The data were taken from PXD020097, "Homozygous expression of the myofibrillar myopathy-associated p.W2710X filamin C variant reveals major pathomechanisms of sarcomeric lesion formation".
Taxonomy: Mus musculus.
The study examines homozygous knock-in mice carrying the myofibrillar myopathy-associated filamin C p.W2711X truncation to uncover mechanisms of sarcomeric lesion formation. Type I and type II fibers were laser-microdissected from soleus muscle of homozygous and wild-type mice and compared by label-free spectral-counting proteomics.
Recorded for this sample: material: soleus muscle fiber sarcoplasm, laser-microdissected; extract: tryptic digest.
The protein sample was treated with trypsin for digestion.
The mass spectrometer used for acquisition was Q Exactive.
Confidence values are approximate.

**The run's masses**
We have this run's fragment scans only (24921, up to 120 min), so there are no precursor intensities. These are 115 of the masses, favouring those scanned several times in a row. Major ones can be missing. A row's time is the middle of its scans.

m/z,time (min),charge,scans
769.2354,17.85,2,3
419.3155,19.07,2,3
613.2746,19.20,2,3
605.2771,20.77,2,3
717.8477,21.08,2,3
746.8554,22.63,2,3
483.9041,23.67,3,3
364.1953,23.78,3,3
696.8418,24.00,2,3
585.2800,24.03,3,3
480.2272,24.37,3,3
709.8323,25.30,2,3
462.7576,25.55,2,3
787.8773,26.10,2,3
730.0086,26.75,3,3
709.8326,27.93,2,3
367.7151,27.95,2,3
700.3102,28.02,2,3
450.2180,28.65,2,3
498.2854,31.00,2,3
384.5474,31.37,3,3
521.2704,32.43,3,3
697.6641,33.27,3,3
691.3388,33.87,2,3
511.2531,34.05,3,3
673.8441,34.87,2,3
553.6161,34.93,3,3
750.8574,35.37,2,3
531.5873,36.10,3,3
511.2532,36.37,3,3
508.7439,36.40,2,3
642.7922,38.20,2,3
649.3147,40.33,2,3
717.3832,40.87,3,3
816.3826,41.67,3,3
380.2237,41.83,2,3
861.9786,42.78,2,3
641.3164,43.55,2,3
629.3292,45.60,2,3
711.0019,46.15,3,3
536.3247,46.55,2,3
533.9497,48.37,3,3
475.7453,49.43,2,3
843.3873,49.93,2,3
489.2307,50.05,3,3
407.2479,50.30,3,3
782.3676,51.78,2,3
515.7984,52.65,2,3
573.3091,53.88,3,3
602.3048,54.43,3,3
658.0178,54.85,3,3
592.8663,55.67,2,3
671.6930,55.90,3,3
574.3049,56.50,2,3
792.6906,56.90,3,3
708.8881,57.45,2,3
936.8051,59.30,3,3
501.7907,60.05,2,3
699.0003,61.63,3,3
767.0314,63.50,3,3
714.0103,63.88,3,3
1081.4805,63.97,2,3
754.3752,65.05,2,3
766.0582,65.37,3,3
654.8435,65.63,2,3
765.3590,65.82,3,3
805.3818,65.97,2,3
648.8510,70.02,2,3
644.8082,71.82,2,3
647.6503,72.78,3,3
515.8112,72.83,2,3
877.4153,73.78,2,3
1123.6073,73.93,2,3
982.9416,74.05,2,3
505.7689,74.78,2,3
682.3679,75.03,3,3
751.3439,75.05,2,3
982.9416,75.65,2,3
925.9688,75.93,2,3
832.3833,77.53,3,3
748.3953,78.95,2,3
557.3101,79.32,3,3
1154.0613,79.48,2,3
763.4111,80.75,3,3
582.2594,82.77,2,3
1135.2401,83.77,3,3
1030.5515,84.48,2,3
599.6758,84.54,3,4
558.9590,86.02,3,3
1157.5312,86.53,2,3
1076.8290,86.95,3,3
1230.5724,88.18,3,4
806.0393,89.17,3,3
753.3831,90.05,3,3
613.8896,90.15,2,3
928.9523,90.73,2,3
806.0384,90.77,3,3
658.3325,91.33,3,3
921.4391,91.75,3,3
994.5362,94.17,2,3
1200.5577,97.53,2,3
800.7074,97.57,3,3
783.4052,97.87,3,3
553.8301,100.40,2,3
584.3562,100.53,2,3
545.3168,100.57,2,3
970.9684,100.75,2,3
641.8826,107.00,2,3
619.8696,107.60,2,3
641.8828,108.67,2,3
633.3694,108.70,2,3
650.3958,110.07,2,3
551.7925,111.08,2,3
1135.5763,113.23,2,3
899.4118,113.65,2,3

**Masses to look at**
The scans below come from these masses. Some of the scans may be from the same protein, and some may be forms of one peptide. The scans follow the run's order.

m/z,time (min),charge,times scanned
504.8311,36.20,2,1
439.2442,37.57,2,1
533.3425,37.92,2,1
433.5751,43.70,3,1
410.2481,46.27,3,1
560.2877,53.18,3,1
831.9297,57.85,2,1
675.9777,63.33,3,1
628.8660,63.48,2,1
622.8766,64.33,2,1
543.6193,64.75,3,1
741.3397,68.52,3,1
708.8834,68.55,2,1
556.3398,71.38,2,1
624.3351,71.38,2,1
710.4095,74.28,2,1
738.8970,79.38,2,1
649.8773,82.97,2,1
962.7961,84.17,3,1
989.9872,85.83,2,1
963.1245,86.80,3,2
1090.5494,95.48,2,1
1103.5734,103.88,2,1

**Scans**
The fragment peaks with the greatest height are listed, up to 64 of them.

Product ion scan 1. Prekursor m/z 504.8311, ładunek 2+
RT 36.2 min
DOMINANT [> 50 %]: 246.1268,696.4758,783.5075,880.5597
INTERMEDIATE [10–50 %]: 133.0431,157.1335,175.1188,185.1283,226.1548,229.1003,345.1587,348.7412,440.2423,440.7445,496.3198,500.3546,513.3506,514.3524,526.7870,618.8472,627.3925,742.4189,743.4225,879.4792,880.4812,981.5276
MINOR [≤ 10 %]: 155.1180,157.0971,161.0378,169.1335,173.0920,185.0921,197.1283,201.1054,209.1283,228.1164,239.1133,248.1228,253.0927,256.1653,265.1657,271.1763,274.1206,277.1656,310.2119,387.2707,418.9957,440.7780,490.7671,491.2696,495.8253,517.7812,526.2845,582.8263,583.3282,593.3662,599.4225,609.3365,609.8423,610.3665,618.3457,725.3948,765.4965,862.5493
Sequence: KPSPVLVLR, very strong
Protein: Titin (Ttn, A2ASS6)
Fragment assignments: 157.10 internal-PS-CO | 169.13 internal-PV-CO | 175.12 y1 | 185.09 internal-PS | 197.13 internal-PV | 209.13 b2-NH3 | 226.15 b2 | 271.18 y2-NH3 | 310.21 internal-PVL | 348.74 y6^2 | 387.27 y3 | 495.83 precursor-H2O^2 | 496.32 precursor-NH3^2 | 500.35 y4 | 593.37 internal-PSPVLV | 599.42 y5 | 696.48 y6 | 765.50 y7-H2O | 783.51 y7 | 862.55 y8-H2O | 880.56 y8
Likely co-fragmented peptide: C[+57.0215]LALATHDNPLKR (3+, m/z 503.61): 274.12 b2 | 345.16 b3 | 513.35 y4 | 627.39 y5 | 742.42 y6 | 879.48 y7

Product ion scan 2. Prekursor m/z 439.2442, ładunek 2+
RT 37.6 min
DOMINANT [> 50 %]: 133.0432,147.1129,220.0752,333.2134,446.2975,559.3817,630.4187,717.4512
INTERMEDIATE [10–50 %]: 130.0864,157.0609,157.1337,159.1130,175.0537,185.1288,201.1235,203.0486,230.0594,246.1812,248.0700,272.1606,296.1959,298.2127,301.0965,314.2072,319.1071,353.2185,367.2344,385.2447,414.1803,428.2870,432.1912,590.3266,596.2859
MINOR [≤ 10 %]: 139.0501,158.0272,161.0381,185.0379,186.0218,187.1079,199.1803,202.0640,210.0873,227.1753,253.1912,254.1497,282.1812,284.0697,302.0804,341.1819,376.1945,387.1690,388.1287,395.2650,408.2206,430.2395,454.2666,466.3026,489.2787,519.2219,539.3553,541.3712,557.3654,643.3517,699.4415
Sequence: C[+57.0215]SALLSVK, very strong
Protein: Titin (Ttn, A2ASS6)
Fragment assignments: 130.09 y1-NH3 | 133.04 a1 | 147.11 y1 | 157.13 internal-AL-CO | 159.11 internal-SV-CO | 185.13 internal-AL | 187.11 internal-SV | 199.18 internal-LL-CO | 201.12 internal-LS | 220.08 a2 | 227.18 internal-LL | 230.06 b2-H2O | 246.18 y2 | 248.07 b2 | 254.15 internal-SAL-H2O | 272.16 internal-SAL | 296.20 internal-LLS-H2O | 298.21 internal-ALL | 301.10 b3-H2O | 314.21 internal-LLS | 319.11 b3 | 333.21 y3 | 385.24 internal-SALL | 414.18 b4-H2O | 428.29 y4-H2O | 430.24 precursor-H2O^2 | 432.19 b4 | 446.30 y4 | 541.37 y5-H2O | 559.38 y5 | 630.42 y6 | 699.44 y7-H2O | 717.45 y7

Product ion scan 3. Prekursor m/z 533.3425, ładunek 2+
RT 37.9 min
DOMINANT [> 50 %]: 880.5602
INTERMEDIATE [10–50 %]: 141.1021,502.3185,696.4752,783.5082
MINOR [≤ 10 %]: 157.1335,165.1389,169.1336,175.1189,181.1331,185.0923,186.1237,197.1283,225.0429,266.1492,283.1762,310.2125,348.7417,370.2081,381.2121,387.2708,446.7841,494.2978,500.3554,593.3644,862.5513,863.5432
Compared with scan 1, the neutral mass is about 57.02 Da heavier. The peaks in common include scan 1's y1, y3, y4, y6, y6^2, y7 and y8. Shifted by that mass: that scan's b2 to 283.18.
Sequence: [+57.0215]-KPSPVLVLR, moderate; alternatively K[+57.0215]PSPVLVLR, very weak
Protein: Titin (Ttn, A2ASS6)
Fragment assignments (best match): 169.13 internal-PV-CO | 175.12 y1 | 185.09 internal-PS | 186.12 b1 | 197.13 internal-PV | 266.15 b2-NH3 | 283.18 b2 | 310.21 internal-PVL | 348.74 y6^2 | 370.21 b3 | 381.21 internal-PSPV | 387.27 y3 | 494.30 internal-PSPVL | 500.36 y4 | 593.36 internal-PSPVLV | 696.48 y6 | 783.51 y7 | 862.55 y8-H2O | 880.56 y8

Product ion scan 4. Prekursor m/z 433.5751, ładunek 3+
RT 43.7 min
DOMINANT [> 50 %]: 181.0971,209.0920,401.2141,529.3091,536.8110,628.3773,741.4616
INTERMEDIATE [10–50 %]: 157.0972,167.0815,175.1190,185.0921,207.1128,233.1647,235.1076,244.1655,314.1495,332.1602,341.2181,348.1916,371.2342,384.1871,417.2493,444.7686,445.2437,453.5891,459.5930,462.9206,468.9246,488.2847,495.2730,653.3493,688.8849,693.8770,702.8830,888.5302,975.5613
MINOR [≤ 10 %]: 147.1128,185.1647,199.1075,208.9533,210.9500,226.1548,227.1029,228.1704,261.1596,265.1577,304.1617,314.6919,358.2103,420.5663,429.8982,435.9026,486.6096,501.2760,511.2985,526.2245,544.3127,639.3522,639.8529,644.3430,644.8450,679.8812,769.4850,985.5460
Sequence: EPPSFLVKPER, very strong
Protein: Titin (Ttn, A2ASS6)
Fragment assignments: 157.10 internal-PS-CO | 167.08 internal-PS-H2O | 175.12 y1 | 185.09 internal-PS | 199.11 a2 | 207.11 internal-SF-CO | 209.09 b2-H2O | 226.15 internal-KP | 227.10 b2 | 228.17 internal-VK | 233.16 internal-FL-CO | 235.11 internal-SF | 261.16 internal-FL | 265.16 y4^2 | 304.16 y2 | 314.15 internal-PSF-H2O | 314.69 y5^2 | 332.16 internal-PSF | 348.19 internal-SFL | 358.21 y9^3 | 371.23 y6^2 | 384.19 y3-NH3 | 401.21 y3 | 444.77 y7^2 | 445.24 internal-PSFL | 488.28 y8^2 | 511.30 y4-H2O | 529.31 y4 | 536.81 y9^2 | 544.31 internal-PSFLV | 628.38 y5 | 741.46 y6 | 888.53 y7 | 975.56 y8

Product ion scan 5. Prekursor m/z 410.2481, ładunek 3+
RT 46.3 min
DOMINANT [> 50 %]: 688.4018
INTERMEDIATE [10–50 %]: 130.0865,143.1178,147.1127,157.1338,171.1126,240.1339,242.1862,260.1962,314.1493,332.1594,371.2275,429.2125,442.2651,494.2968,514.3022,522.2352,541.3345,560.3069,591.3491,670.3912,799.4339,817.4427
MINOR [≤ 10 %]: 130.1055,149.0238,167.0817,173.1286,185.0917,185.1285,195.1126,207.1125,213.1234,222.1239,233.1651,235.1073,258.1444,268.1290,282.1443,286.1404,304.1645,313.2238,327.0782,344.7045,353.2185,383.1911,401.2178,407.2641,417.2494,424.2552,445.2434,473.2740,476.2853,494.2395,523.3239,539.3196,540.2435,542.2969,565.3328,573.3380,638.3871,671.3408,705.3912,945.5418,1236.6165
Sequence: VALKEPPSFIK, very strong
Protein: Titin (Ttn, A2ASS6)
Fragment assignments: 130.09 y1-NH3 | 143.12 a2 | 147.11 y1 | 157.13 internal-AL-CO | 167.08 internal-PS-H2O | 171.11 b2 | 185.09 internal-PS | 185.13 internal-AL | 195.11 internal-PP | 207.11 internal-SF-CO | 235.11 internal-SF | 240.13 internal-KE-H2O | 242.19 y2-H2O | 258.14 internal-KE | 260.20 y2 | 282.14 internal-PPS | 313.22 internal-ALK | 314.15 internal-PSF-H2O | 332.16 internal-PSF | 344.70 y6^2 | 353.22 internal-LKE-H2O | 371.23 internal-LKE | 407.26 y3 | 429.21 internal-PPSF | 442.27 internal-ALKE | 445.24 internal-PSFI | 473.27 y8^2 | 476.29 y4-H2O | 494.30 y4 | 523.32 b5-H2O | 541.33 b5 | 542.30 internal-PPSFI | 565.33 y10^2 | 573.34 y5-H2O | 591.35 y5 | 638.39 b6 | 670.39 y6-H2O | 688.40 y6 | 799.43 y7-H2O | 817.44 y7 | 945.54 y8

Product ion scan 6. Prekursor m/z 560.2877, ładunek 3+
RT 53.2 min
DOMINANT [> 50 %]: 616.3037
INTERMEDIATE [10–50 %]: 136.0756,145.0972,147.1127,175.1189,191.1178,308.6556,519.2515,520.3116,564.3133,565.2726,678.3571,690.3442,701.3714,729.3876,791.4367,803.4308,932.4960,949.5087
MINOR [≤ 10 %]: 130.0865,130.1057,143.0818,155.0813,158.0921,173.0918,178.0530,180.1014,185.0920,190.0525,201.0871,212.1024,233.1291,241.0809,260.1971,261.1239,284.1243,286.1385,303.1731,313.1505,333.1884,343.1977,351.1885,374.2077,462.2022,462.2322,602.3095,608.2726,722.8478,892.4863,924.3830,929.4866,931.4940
Sequence: KVDPSYLM[+15.9949]LPGESAR, very strong
Protein: Titin (Ttn, A2ASS6)
Fragment assignments: 136.08 Y immonium | 155.08 internal-PG | 158.09 y1-NH3 | 175.12 y1 | 185.09 internal-PS | 284.12 internal-PGE | 308.66 y6^2 | 333.19 y3 | 343.20 b3 | 374.21 internal-LM[+15.9949]L | 462.23 y4 | 519.25 y5 | 608.27 internal-PSYLM[+15.9949] | 616.30 y6 | 690.34 b6 | 729.39 y7 | 803.43 b7

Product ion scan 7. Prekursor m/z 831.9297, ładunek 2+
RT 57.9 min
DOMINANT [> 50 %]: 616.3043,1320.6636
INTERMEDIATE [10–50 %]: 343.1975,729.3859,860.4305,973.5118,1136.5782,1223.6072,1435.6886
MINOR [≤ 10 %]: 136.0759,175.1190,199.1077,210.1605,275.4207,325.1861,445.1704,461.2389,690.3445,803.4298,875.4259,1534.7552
Against scan 6, this peptide measures about 16.00 Da lighter. The peaks in common include that scan's b3, b6, b7, y1, y6 and y7.
Sequence: KVDPSYLMLPGESAR, very strong
Protein: Titin (Ttn, A2ASS6)
Fragment assignments: 136.08 Y immonium | 175.12 y1 | 210.16 b2-H2O | 325.19 b3-H2O | 343.20 b3 | 461.24 internal-PSYL | 616.30 y6 | 690.34 b6 | 729.39 y7 | 803.43 b7 | 860.43 y8 | 973.51 y9 | 1136.58 y10 | 1223.61 y11 | 1320.66 y12 | 1435.69 y13 | 1534.76 y14

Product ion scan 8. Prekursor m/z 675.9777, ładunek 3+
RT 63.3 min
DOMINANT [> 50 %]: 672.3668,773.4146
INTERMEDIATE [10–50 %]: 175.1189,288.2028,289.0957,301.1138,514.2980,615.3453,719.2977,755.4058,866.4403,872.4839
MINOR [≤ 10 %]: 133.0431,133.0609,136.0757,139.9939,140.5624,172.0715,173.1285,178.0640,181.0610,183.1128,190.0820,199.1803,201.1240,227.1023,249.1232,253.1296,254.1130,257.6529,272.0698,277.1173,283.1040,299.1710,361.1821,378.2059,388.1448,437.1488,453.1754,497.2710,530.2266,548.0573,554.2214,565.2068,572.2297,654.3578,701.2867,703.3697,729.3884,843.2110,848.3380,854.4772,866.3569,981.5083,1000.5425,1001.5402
Sequence: N[+0.9840]GQSTTFEC[+57.0215]QVTGTPEIR, strong; alternatively NGQ[+0.9840]STTFEC[+57.0215]QVTGTPEIR, very weak
Protein: Titin (Ttn, A2ASS6)
Fragment assignments (best match): 133.04 C(cam) immonium | 173.13 internal-VT-CO | 175.12 y1 | 183.11 internal-VT-H2O | 201.12 internal-VT | 227.10 internal-PE | 249.12 internal-TF | 257.65 y4^2 | 277.12 internal-FE | 283.10 b3-H2O | 288.20 y2 | 289.10 internal-C[+57.0215]Q | 299.17 y5-H2O^2 | 301.11 b3 | 378.21 y7-H2O^2 | 388.14 b4 | 437.15 internal-FEC[+57.0215] | 497.27 y4-NH3 | 514.30 y4 | 565.21 internal-FEC[+57.0215]Q | 572.23 b6-H2O | 615.35 y5 | 654.36 y6-H2O | 672.37 y6 | 719.30 b7-H2O | 755.41 y7-H2O | 773.41 y7 | 848.34 b8-H2O | 854.48 y8-H2O | 866.36 b8 | 872.48 y8 | 1000.54 y9 | 1001.54 y9 iso1

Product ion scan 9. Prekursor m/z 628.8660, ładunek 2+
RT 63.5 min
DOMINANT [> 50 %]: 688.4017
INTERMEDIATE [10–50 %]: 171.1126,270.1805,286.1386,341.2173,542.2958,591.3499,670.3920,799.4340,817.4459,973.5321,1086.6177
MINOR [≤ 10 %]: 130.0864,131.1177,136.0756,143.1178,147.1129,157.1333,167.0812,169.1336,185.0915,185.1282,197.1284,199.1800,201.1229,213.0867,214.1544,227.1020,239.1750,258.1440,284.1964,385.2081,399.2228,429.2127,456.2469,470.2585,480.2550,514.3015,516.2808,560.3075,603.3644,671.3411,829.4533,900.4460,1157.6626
Relative to scan 5, this peptide measures about 27.99 Da heavier. Recurring here: scan 5's b2, y1, y5, y6 and y7. Moved by the same mass: that scan's y8 to 973.53.
Sequence: VALK[+27.9949]EPPSFIK, strong
Protein: Titin (Ttn, A2ASS6)
Fragment assignments: 130.09 y1-NH3 | 143.12 a2 | 147.11 y1 | 157.13 internal-AL-CO | 167.08 internal-PS-H2O | 171.11 b2 | 185.09 internal-PS | 185.13 internal-AL | 227.10 internal-EP | 258.14 internal-K[+27.9949]E-CO | 270.18 internal-LK[+27.9949] | 284.20 b3 | 286.14 internal-K[+27.9949]E | 341.22 internal-ALK[+27.9949] | 399.22 internal-LK[+27.9949]E | 429.21 internal-PPSF | 470.26 internal-ALK[+27.9949]E | 542.30 internal-PPSFI | 591.35 y5 | 670.39 y6-H2O | 688.40 y6 | 799.43 y7-H2O | 817.45 y7 | 973.53 y8 | 1086.62 y9 | 1157.66 y10

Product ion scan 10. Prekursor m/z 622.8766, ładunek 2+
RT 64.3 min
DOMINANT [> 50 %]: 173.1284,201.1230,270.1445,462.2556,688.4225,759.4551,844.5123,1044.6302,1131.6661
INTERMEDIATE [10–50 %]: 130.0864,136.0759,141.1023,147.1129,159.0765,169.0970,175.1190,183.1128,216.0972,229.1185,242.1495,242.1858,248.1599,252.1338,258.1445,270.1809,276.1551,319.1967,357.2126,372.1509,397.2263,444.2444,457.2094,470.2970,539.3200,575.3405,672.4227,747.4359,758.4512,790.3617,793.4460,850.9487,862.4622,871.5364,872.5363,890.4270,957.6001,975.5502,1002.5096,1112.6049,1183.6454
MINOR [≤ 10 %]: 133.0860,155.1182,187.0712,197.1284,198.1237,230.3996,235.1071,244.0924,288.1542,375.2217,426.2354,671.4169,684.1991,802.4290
Sequence: ISSLK[+27.9949]ILSVEK, strong
Protein: Titin (Ttn, A2ASS6)
Fragment assignments: 130.09 y1-NH3 | 147.11 y1 | 173.13 a2 | 183.11 b2-H2O | 201.12 b2 | 229.12 internal-VE | 242.19 internal-LK[+27.9949]-CO | 258.14 y2-H2O | 270.14 b3-H2O | 270.18 internal-LK[+27.9949] | 276.16 y2 | 288.15 b3 | 357.21 y3-H2O | 375.22 y3 | 444.24 y4-H2O | 462.26 y4 | 470.30 y8-H2O^2 | 539.32 b5-H2O | 575.34 y5 | 688.42 y6 | 844.51 y7 | 957.60 y8 | 1044.63 y9 | 1131.67 y10

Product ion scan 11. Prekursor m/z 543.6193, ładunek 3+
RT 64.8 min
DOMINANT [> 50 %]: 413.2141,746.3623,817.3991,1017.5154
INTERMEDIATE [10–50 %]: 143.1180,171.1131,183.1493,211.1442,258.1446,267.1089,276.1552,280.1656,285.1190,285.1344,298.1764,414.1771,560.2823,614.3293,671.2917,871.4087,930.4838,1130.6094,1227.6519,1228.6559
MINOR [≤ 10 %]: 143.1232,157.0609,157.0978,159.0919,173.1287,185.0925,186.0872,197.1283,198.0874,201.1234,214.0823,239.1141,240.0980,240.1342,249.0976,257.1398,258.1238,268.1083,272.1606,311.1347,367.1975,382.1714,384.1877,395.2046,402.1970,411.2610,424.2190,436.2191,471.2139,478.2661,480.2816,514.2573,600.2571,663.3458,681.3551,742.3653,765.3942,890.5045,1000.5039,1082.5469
Sequence: VAGSSPISIAWFHEK, very strong
Protein: Titin (Ttn, A2ASS6)
Fragment assignments: 143.12 a2 | 157.10 internal-SP-CO | 159.09 W immonium | 171.11 b2 | 173.13 internal-IS-CO | 183.15 internal-PI-CO | 185.09 internal-SP | 201.12 internal-IS | 211.14 internal-PI | 239.11 internal-HE-CO | 249.10 internal-HE-H2O | 257.14 internal-FH-CO | 258.12 internal-AW | 258.14 y2-H2O | 267.11 internal-HE | 272.16 internal-SIA | 276.16 y2 | 280.17 internal-SPI-H2O | 285.13 internal-FH | 298.18 internal-SPI | 384.19 b5-H2O | 395.20 y3-H2O | 402.20 b5 | 411.26 internal-PISI | 413.21 y3 | 414.18 internal-FHE | 471.21 internal-WFH | 560.28 y4 | 600.26 internal-WFHE | 614.33 y10^2 | 681.36 b8-H2O | 746.36 y5 | 765.39 y14^2 | 817.40 y6 | 930.48 y7 | 1017.52 y8 | 1130.61 y9 | 1227.65 y10 | 1228.66 y10 iso1

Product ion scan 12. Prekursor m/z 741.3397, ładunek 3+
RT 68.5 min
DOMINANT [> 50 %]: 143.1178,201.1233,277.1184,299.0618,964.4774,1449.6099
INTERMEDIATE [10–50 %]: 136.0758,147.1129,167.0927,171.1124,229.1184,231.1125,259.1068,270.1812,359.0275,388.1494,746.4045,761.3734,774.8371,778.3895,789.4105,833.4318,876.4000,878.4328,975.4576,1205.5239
Sequence: AVVEFEVNEDDVDAH[+57.0215]WYK, very weak
Protein: Titin (Ttn, A2ASS6), if the peptide is right
Fragment assignments: 136.08 Y immonium | 143.12 a2 | 147.11 y1 | 171.11 b2 | 270.18 b3 | 761.37 y5 | 876.40 y6 | 1205.52 y9

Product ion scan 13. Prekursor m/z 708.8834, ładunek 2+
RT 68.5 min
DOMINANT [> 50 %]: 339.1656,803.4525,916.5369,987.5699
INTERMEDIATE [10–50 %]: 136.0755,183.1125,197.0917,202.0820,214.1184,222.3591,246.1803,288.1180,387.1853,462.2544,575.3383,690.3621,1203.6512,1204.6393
Sequence: VNSEAILDITDVK, very strong
Protein: Titin (Ttn, A2ASS6)
Fragment assignments: 197.09 b2-NH3 | 202.08 internal-NS | 214.12 b2 | 246.18 y2 | 288.12 internal-SEA | 462.25 y4 | 575.34 y5 | 690.36 y6 | 803.45 y7 | 916.54 y8 | 987.57 y9 | 1203.65 y11

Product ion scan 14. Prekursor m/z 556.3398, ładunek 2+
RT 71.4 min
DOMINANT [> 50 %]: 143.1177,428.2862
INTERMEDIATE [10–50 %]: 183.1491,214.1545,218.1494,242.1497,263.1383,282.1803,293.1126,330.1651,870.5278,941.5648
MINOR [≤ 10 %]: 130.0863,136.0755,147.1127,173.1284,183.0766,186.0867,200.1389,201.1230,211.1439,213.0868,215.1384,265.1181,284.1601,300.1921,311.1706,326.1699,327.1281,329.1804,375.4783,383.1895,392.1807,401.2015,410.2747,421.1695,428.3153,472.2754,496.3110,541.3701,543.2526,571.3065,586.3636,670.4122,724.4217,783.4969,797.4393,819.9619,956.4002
Sequence: [+57.0215]-IASLEIPLAK, strong
Protein: Titin (Ttn, A2ASS6)
Fragment assignments: 130.09 y1-NH3 | 143.12 a1 | 147.11 y1 | 183.15 internal-IP-CO | 200.14 y2-H2O | 201.12 y2-NH3 | 211.14 internal-IP | 214.15 a2 | 218.15 y2 | 242.15 b2 | 282.18 internal-PLA | 311.17 b3-H2O | 329.18 b3 | 330.17 internal-SLE | 401.20 internal-ASLE | 410.27 y4-H2O | 428.29 y4 | 541.37 y5 | 571.31 b5 | 670.41 y6 | 783.50 y7 | 870.53 y8 | 941.56 y9

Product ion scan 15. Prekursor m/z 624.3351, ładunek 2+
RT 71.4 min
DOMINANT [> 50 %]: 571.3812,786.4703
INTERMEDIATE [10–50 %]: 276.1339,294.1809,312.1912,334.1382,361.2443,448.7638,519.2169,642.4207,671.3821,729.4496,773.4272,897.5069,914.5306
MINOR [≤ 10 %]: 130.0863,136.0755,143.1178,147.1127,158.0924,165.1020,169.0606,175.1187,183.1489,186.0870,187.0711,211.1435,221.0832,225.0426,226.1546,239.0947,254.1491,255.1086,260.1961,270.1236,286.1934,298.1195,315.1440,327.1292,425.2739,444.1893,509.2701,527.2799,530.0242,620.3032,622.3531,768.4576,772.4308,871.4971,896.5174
Sequence: [+27.9949]-SAFQGSAPLTIK, strong
Protein: Titin (Ttn, A2ASS6)
Fragment assignments: 130.09 y1-NH3 | 147.11 y1 | 158.09 internal-QG-CO | 169.06 b2-H2O | 183.15 internal-PL-CO | 186.09 internal-QG | 187.07 b2 | 211.14 internal-PL | 260.20 y2 | 276.13 internal-FQ | 294.18 internal-PLT-H2O | 312.19 internal-PLT | 334.14 b3 | 361.24 y3 | 425.27 internal-PLTI | 444.19 b4-H2O | 448.76 y9-H2O^2 | 519.22 b5 | 571.38 y5 | 642.42 y6 | 729.45 y7 | 768.46 y8-H2O | 786.47 y8 | 896.52 y9-H2O | 897.51 y9-NH3 | 914.53 y9

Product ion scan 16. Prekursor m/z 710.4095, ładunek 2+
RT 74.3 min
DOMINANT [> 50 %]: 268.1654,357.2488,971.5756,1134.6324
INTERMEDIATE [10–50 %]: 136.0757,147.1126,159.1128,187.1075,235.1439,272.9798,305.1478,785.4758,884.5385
Sequence: VSVYSVDVITPLK, very strong
Protein: Titin (Ttn, A2ASS6)
Fragment assignments: 136.08 Y immonium | 147.11 y1 | 159.11 a2 | 187.11 b2 | 268.17 b3-H2O | 357.25 y3 | 785.48 y7 | 884.54 y8 | 971.58 y9 | 1134.63 y10

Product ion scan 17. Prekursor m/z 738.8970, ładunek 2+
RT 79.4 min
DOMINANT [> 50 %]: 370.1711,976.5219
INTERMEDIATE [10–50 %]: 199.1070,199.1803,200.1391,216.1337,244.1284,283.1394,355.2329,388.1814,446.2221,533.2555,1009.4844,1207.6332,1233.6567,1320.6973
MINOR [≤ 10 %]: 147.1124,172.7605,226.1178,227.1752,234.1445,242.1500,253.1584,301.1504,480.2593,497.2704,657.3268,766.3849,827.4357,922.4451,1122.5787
Sequence: [+57.0215]-VSGSLPISAQWFK, strong
Protein: Titin (Ttn, A2ASS6)
Fragment assignments: 147.11 y1 | 216.13 a2 | 226.12 b2-H2O | 244.13 b2 | 283.14 b3-H2O | 301.15 b3 | 370.17 b4-H2O | 388.18 b4 | 480.26 y3 | 497.27 internal-PISAQ | 766.38 y6 | 976.52 y8 | 1233.66 y11 | 1320.70 y12

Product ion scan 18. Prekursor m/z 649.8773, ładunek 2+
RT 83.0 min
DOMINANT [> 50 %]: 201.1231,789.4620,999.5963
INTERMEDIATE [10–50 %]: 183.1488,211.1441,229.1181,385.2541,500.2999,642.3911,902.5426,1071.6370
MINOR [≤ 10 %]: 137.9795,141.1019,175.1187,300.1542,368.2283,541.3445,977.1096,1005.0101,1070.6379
Sequence: DIAPLFTK[+27.9949]PLR, strong
Protein: Titin (Ttn, A2ASS6)
Fragment assignments: 175.12 y1 | 183.15 internal-PL-CO | 201.12 a2 | 211.14 internal-PL | 229.12 b2 | 300.15 b3 | 368.23 y3-NH3 | 385.25 y3 | 500.30 y8^2 | 541.34 y4 | 642.39 y5 | 789.46 y6 | 902.54 y7 | 999.60 y8 | 1070.64 y9 | 1071.64 y9 iso1

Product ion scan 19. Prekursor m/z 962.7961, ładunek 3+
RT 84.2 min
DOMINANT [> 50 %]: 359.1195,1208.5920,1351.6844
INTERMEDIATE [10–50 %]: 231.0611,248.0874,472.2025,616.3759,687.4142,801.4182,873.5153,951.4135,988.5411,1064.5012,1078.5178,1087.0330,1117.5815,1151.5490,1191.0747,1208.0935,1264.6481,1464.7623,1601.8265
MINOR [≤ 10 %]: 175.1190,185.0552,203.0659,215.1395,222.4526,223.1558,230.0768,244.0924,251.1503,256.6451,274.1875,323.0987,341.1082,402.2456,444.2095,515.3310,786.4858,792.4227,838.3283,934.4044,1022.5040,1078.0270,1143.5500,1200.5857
Sequence: DDQILEENDNVHISFEDSVATLQVR, very strong
Protein: Titin (Ttn, A2ASS6)
Fragment assignments: 175.12 y1 | 203.07 a2 | 215.14 internal-TL | 223.16 internal-HI-CO | 230.08 internal-ND | 231.06 b2 | 244.09 internal-DQ | 251.15 internal-HI | 274.19 y2 | 341.11 b3-H2O | 359.12 b3 | 402.25 y3 | 444.21 a4 | 472.20 b4 | 515.33 y4 | 616.38 y5 | 687.41 y6 | 786.49 y7 | 801.42 y14^2 | 873.52 y8 | 988.54 y9 | 1022.50 y18^2 | 1078.03 y19-H2O^2 | 1078.52 y19-NH3^2 | 1087.03 y19^2 | 1117.58 y10 | 1151.55 y20^2 | 1208.09 y21^2 | 1208.59 y21^2 iso1 | 1264.65 y11 | 1351.68 y12 | 1464.76 y13 | 1601.83 y14

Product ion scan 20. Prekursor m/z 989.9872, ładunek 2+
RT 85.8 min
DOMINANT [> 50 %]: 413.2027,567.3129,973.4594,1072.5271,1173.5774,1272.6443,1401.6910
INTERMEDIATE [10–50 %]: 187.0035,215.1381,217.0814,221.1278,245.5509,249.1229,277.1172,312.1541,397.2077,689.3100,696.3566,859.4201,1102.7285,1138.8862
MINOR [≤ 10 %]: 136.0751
Sequence: DTITFEVTVNYEGISYK, very strong
Protein: Titin (Ttn, A2ASS6)
Fragment assignments: 136.08 Y immonium | 215.14 internal-TI | 217.08 b2 | 221.13 internal-TF-CO | 249.12 internal-TF | 277.12 internal-FE | 312.15 b3-H2O | 397.21 y3 | 413.20 b4-H2O | 567.31 y5 | 689.31 b6-H2O | 696.36 y6 | 859.42 y7 | 973.46 y8 | 1072.53 y9 | 1173.58 y10 | 1272.64 y11 | 1401.69 y12

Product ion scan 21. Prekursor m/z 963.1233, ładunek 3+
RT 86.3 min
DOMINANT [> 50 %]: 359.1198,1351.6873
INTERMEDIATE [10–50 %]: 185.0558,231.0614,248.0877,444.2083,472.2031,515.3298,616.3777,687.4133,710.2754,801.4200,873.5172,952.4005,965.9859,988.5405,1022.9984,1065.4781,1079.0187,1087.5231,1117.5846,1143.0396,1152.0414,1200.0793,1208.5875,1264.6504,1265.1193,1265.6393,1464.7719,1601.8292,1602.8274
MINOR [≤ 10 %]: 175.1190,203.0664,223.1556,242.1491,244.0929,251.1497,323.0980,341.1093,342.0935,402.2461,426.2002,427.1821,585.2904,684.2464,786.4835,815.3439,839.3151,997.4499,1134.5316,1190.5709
Against scan 19, this peptide measures about 0.98 Da heavier. Shared peaks include scan 19's y8, y9, y10, y11, y12, y13, y14 and y14^2. Moved by the same mass, divided by the ion's charge: that scan's y18^2 to 1023.00, y19^2 to 1087.52, y20^2 to 1152.04, y21^2 to 1208.59.
Sequence: DDQILEENDN[+0.9840]VHISFEDSVATLQVR, moderate; alternatively DDQILEEN[+0.9840]DNVHISFEDSVATLQVR, very weak
Protein: Titin (Ttn, A2ASS6)
Fragment assignments (best match): 175.12 y1 | 203.07 a2 | 223.16 internal-HI-CO | 231.06 b2 | 242.15 internal-QI | 244.09 internal-DQ | 251.15 internal-HI | 341.11 b3-H2O | 342.09 b3-NH3 | 359.12 b3 | 402.25 y3 | 444.21 a4 | 472.20 b4 | 515.33 y4 | 585.29 b5 | 616.38 y5 | 687.41 y6 | 786.48 y7 | 801.42 y14^2 | 873.52 y8 | 965.99 y17^2 | 988.54 y9 | 1023.00 y18^2 | 1079.02 y19-NH3^2 | 1087.52 y19^2 | 1117.58 y10 | 1143.04 y20-H2O^2 | 1152.04 y20^2 | 1200.08 y21-NH3^2 | 1208.59 y21^2 | 1264.65 y11 | 1265.12 y22^2 | 1351.69 y12 | 1464.77 y13 | 1601.83 y14 | 1602.83 y14 iso1

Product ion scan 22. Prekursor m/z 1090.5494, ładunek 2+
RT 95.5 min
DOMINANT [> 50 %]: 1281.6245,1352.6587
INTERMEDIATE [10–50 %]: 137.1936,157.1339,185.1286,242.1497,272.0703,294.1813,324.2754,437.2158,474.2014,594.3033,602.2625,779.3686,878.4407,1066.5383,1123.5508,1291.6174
Sequence: ALLQC[+57.0215]EIAGTGPFEVNWFK, strong
Protein: Titin (Ttn, A2ASS6)
Fragment assignments: 157.13 a2 | 185.13 b2 | 242.15 internal-LQ | 294.18 y2 | 474.20 internal-C[+57.0215]EIA | 594.30 y4 | 1066.54 y8 | 1123.55 y9 | 1281.62 y11 | 1352.66 y12

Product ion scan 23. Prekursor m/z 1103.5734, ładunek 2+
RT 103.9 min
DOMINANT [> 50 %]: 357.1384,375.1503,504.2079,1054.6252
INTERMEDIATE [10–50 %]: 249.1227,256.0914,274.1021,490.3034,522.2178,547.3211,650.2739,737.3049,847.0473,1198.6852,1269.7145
Sequence: [+27.9949]-SSATFQSTVAGSPPISITWLK, weak
Protein: Titin (Ttn, A2ASS6), if the peptide is right
Fragment assignments: 249.12 internal-TF | 256.09 b3-H2O | 274.10 b3 | 357.14 b4-H2O | 375.15 b4 | 504.21 b5-H2O | 522.22 b5 | 547.32 y4 | 650.27 b6 | 737.30 b7 | 1054.63 y9 | 1198.69 y11 | 1269.71 y12

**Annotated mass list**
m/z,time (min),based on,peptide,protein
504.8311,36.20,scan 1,KPSPVLVLR,Ttn
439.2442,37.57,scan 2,C[+57.0215]SALLSVK,Ttn
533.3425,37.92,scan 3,[+57.0215]-KPSPVLVLR (site uncertain),Ttn
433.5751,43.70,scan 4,EPPSFLVKPER,Ttn
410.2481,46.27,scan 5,VALKEPPSFIK,Ttn
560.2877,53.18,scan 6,KVDPSYLM[+15.9949]LPGESAR,Ttn
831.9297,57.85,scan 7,KVDPSYLMLPGESAR,Ttn
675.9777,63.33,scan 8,N[+0.9840]GQSTTFEC[+57.0215]QVTGTPEIR (site uncertain),Ttn
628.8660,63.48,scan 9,VALK[+27.9949]EPPSFIK,Ttn
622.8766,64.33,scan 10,ISSLK[+27.9949]ILSVEK,Ttn
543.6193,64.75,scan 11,VAGSSPISIAWFHEK,Ttn
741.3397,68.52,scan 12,AVVEFEVNEDDVDAH[+57.0215]WYK (only a guess),"Ttn, if the peptide is right"
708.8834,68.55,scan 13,VNSEAILDITDVK,Ttn
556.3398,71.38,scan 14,[+57.0215]-IASLEIPLAK,Ttn
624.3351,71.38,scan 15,[+27.9949]-SAFQGSAPLTIK,Ttn
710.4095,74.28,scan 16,VSVYSVDVITPLK,Ttn
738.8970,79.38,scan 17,[+57.0215]-VSGSLPISAQWFK,Ttn
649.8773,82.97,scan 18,DIAPLFTK[+27.9949]PLR,Ttn
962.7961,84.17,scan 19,DDQILEENDNVHISFEDSVATLQVR,Ttn
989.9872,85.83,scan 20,DTITFEVTVNYEGISYK,Ttn
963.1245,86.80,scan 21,DDQILEENDN[+0.9840]VHISFEDSVATLQVR (site uncertain),Ttn
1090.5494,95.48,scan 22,ALLQC[+57.0215]EIAGTGPFEVNWFK,Ttn
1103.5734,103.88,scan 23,[+27.9949]-SSATFQSTVAGSPPISITWLK (only a guess),"Ttn, if the peptide is right"

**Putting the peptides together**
- Scans 1, 2, 3, 4, 5, 6, 7, 8, 9, 10, 11, 13, 14, 15, 16, 17, 18, 19, 20, 21 and 22: 17 peptides of Titin (Ttn, A2ASS6). These scans cover residues 2446-2458, 2990-3006, 4586-4595, 4630-4644, 4677-4689, 4736-4754, 4998-5008, 5115-5126, 5457-5464, 5754-5780, 5930-5940, 5972-5996, 6148-6160, 6216-6226, 6646-6656 and 6711-6725 of its 35213 residues. Scans 12 and 23 may belong here too.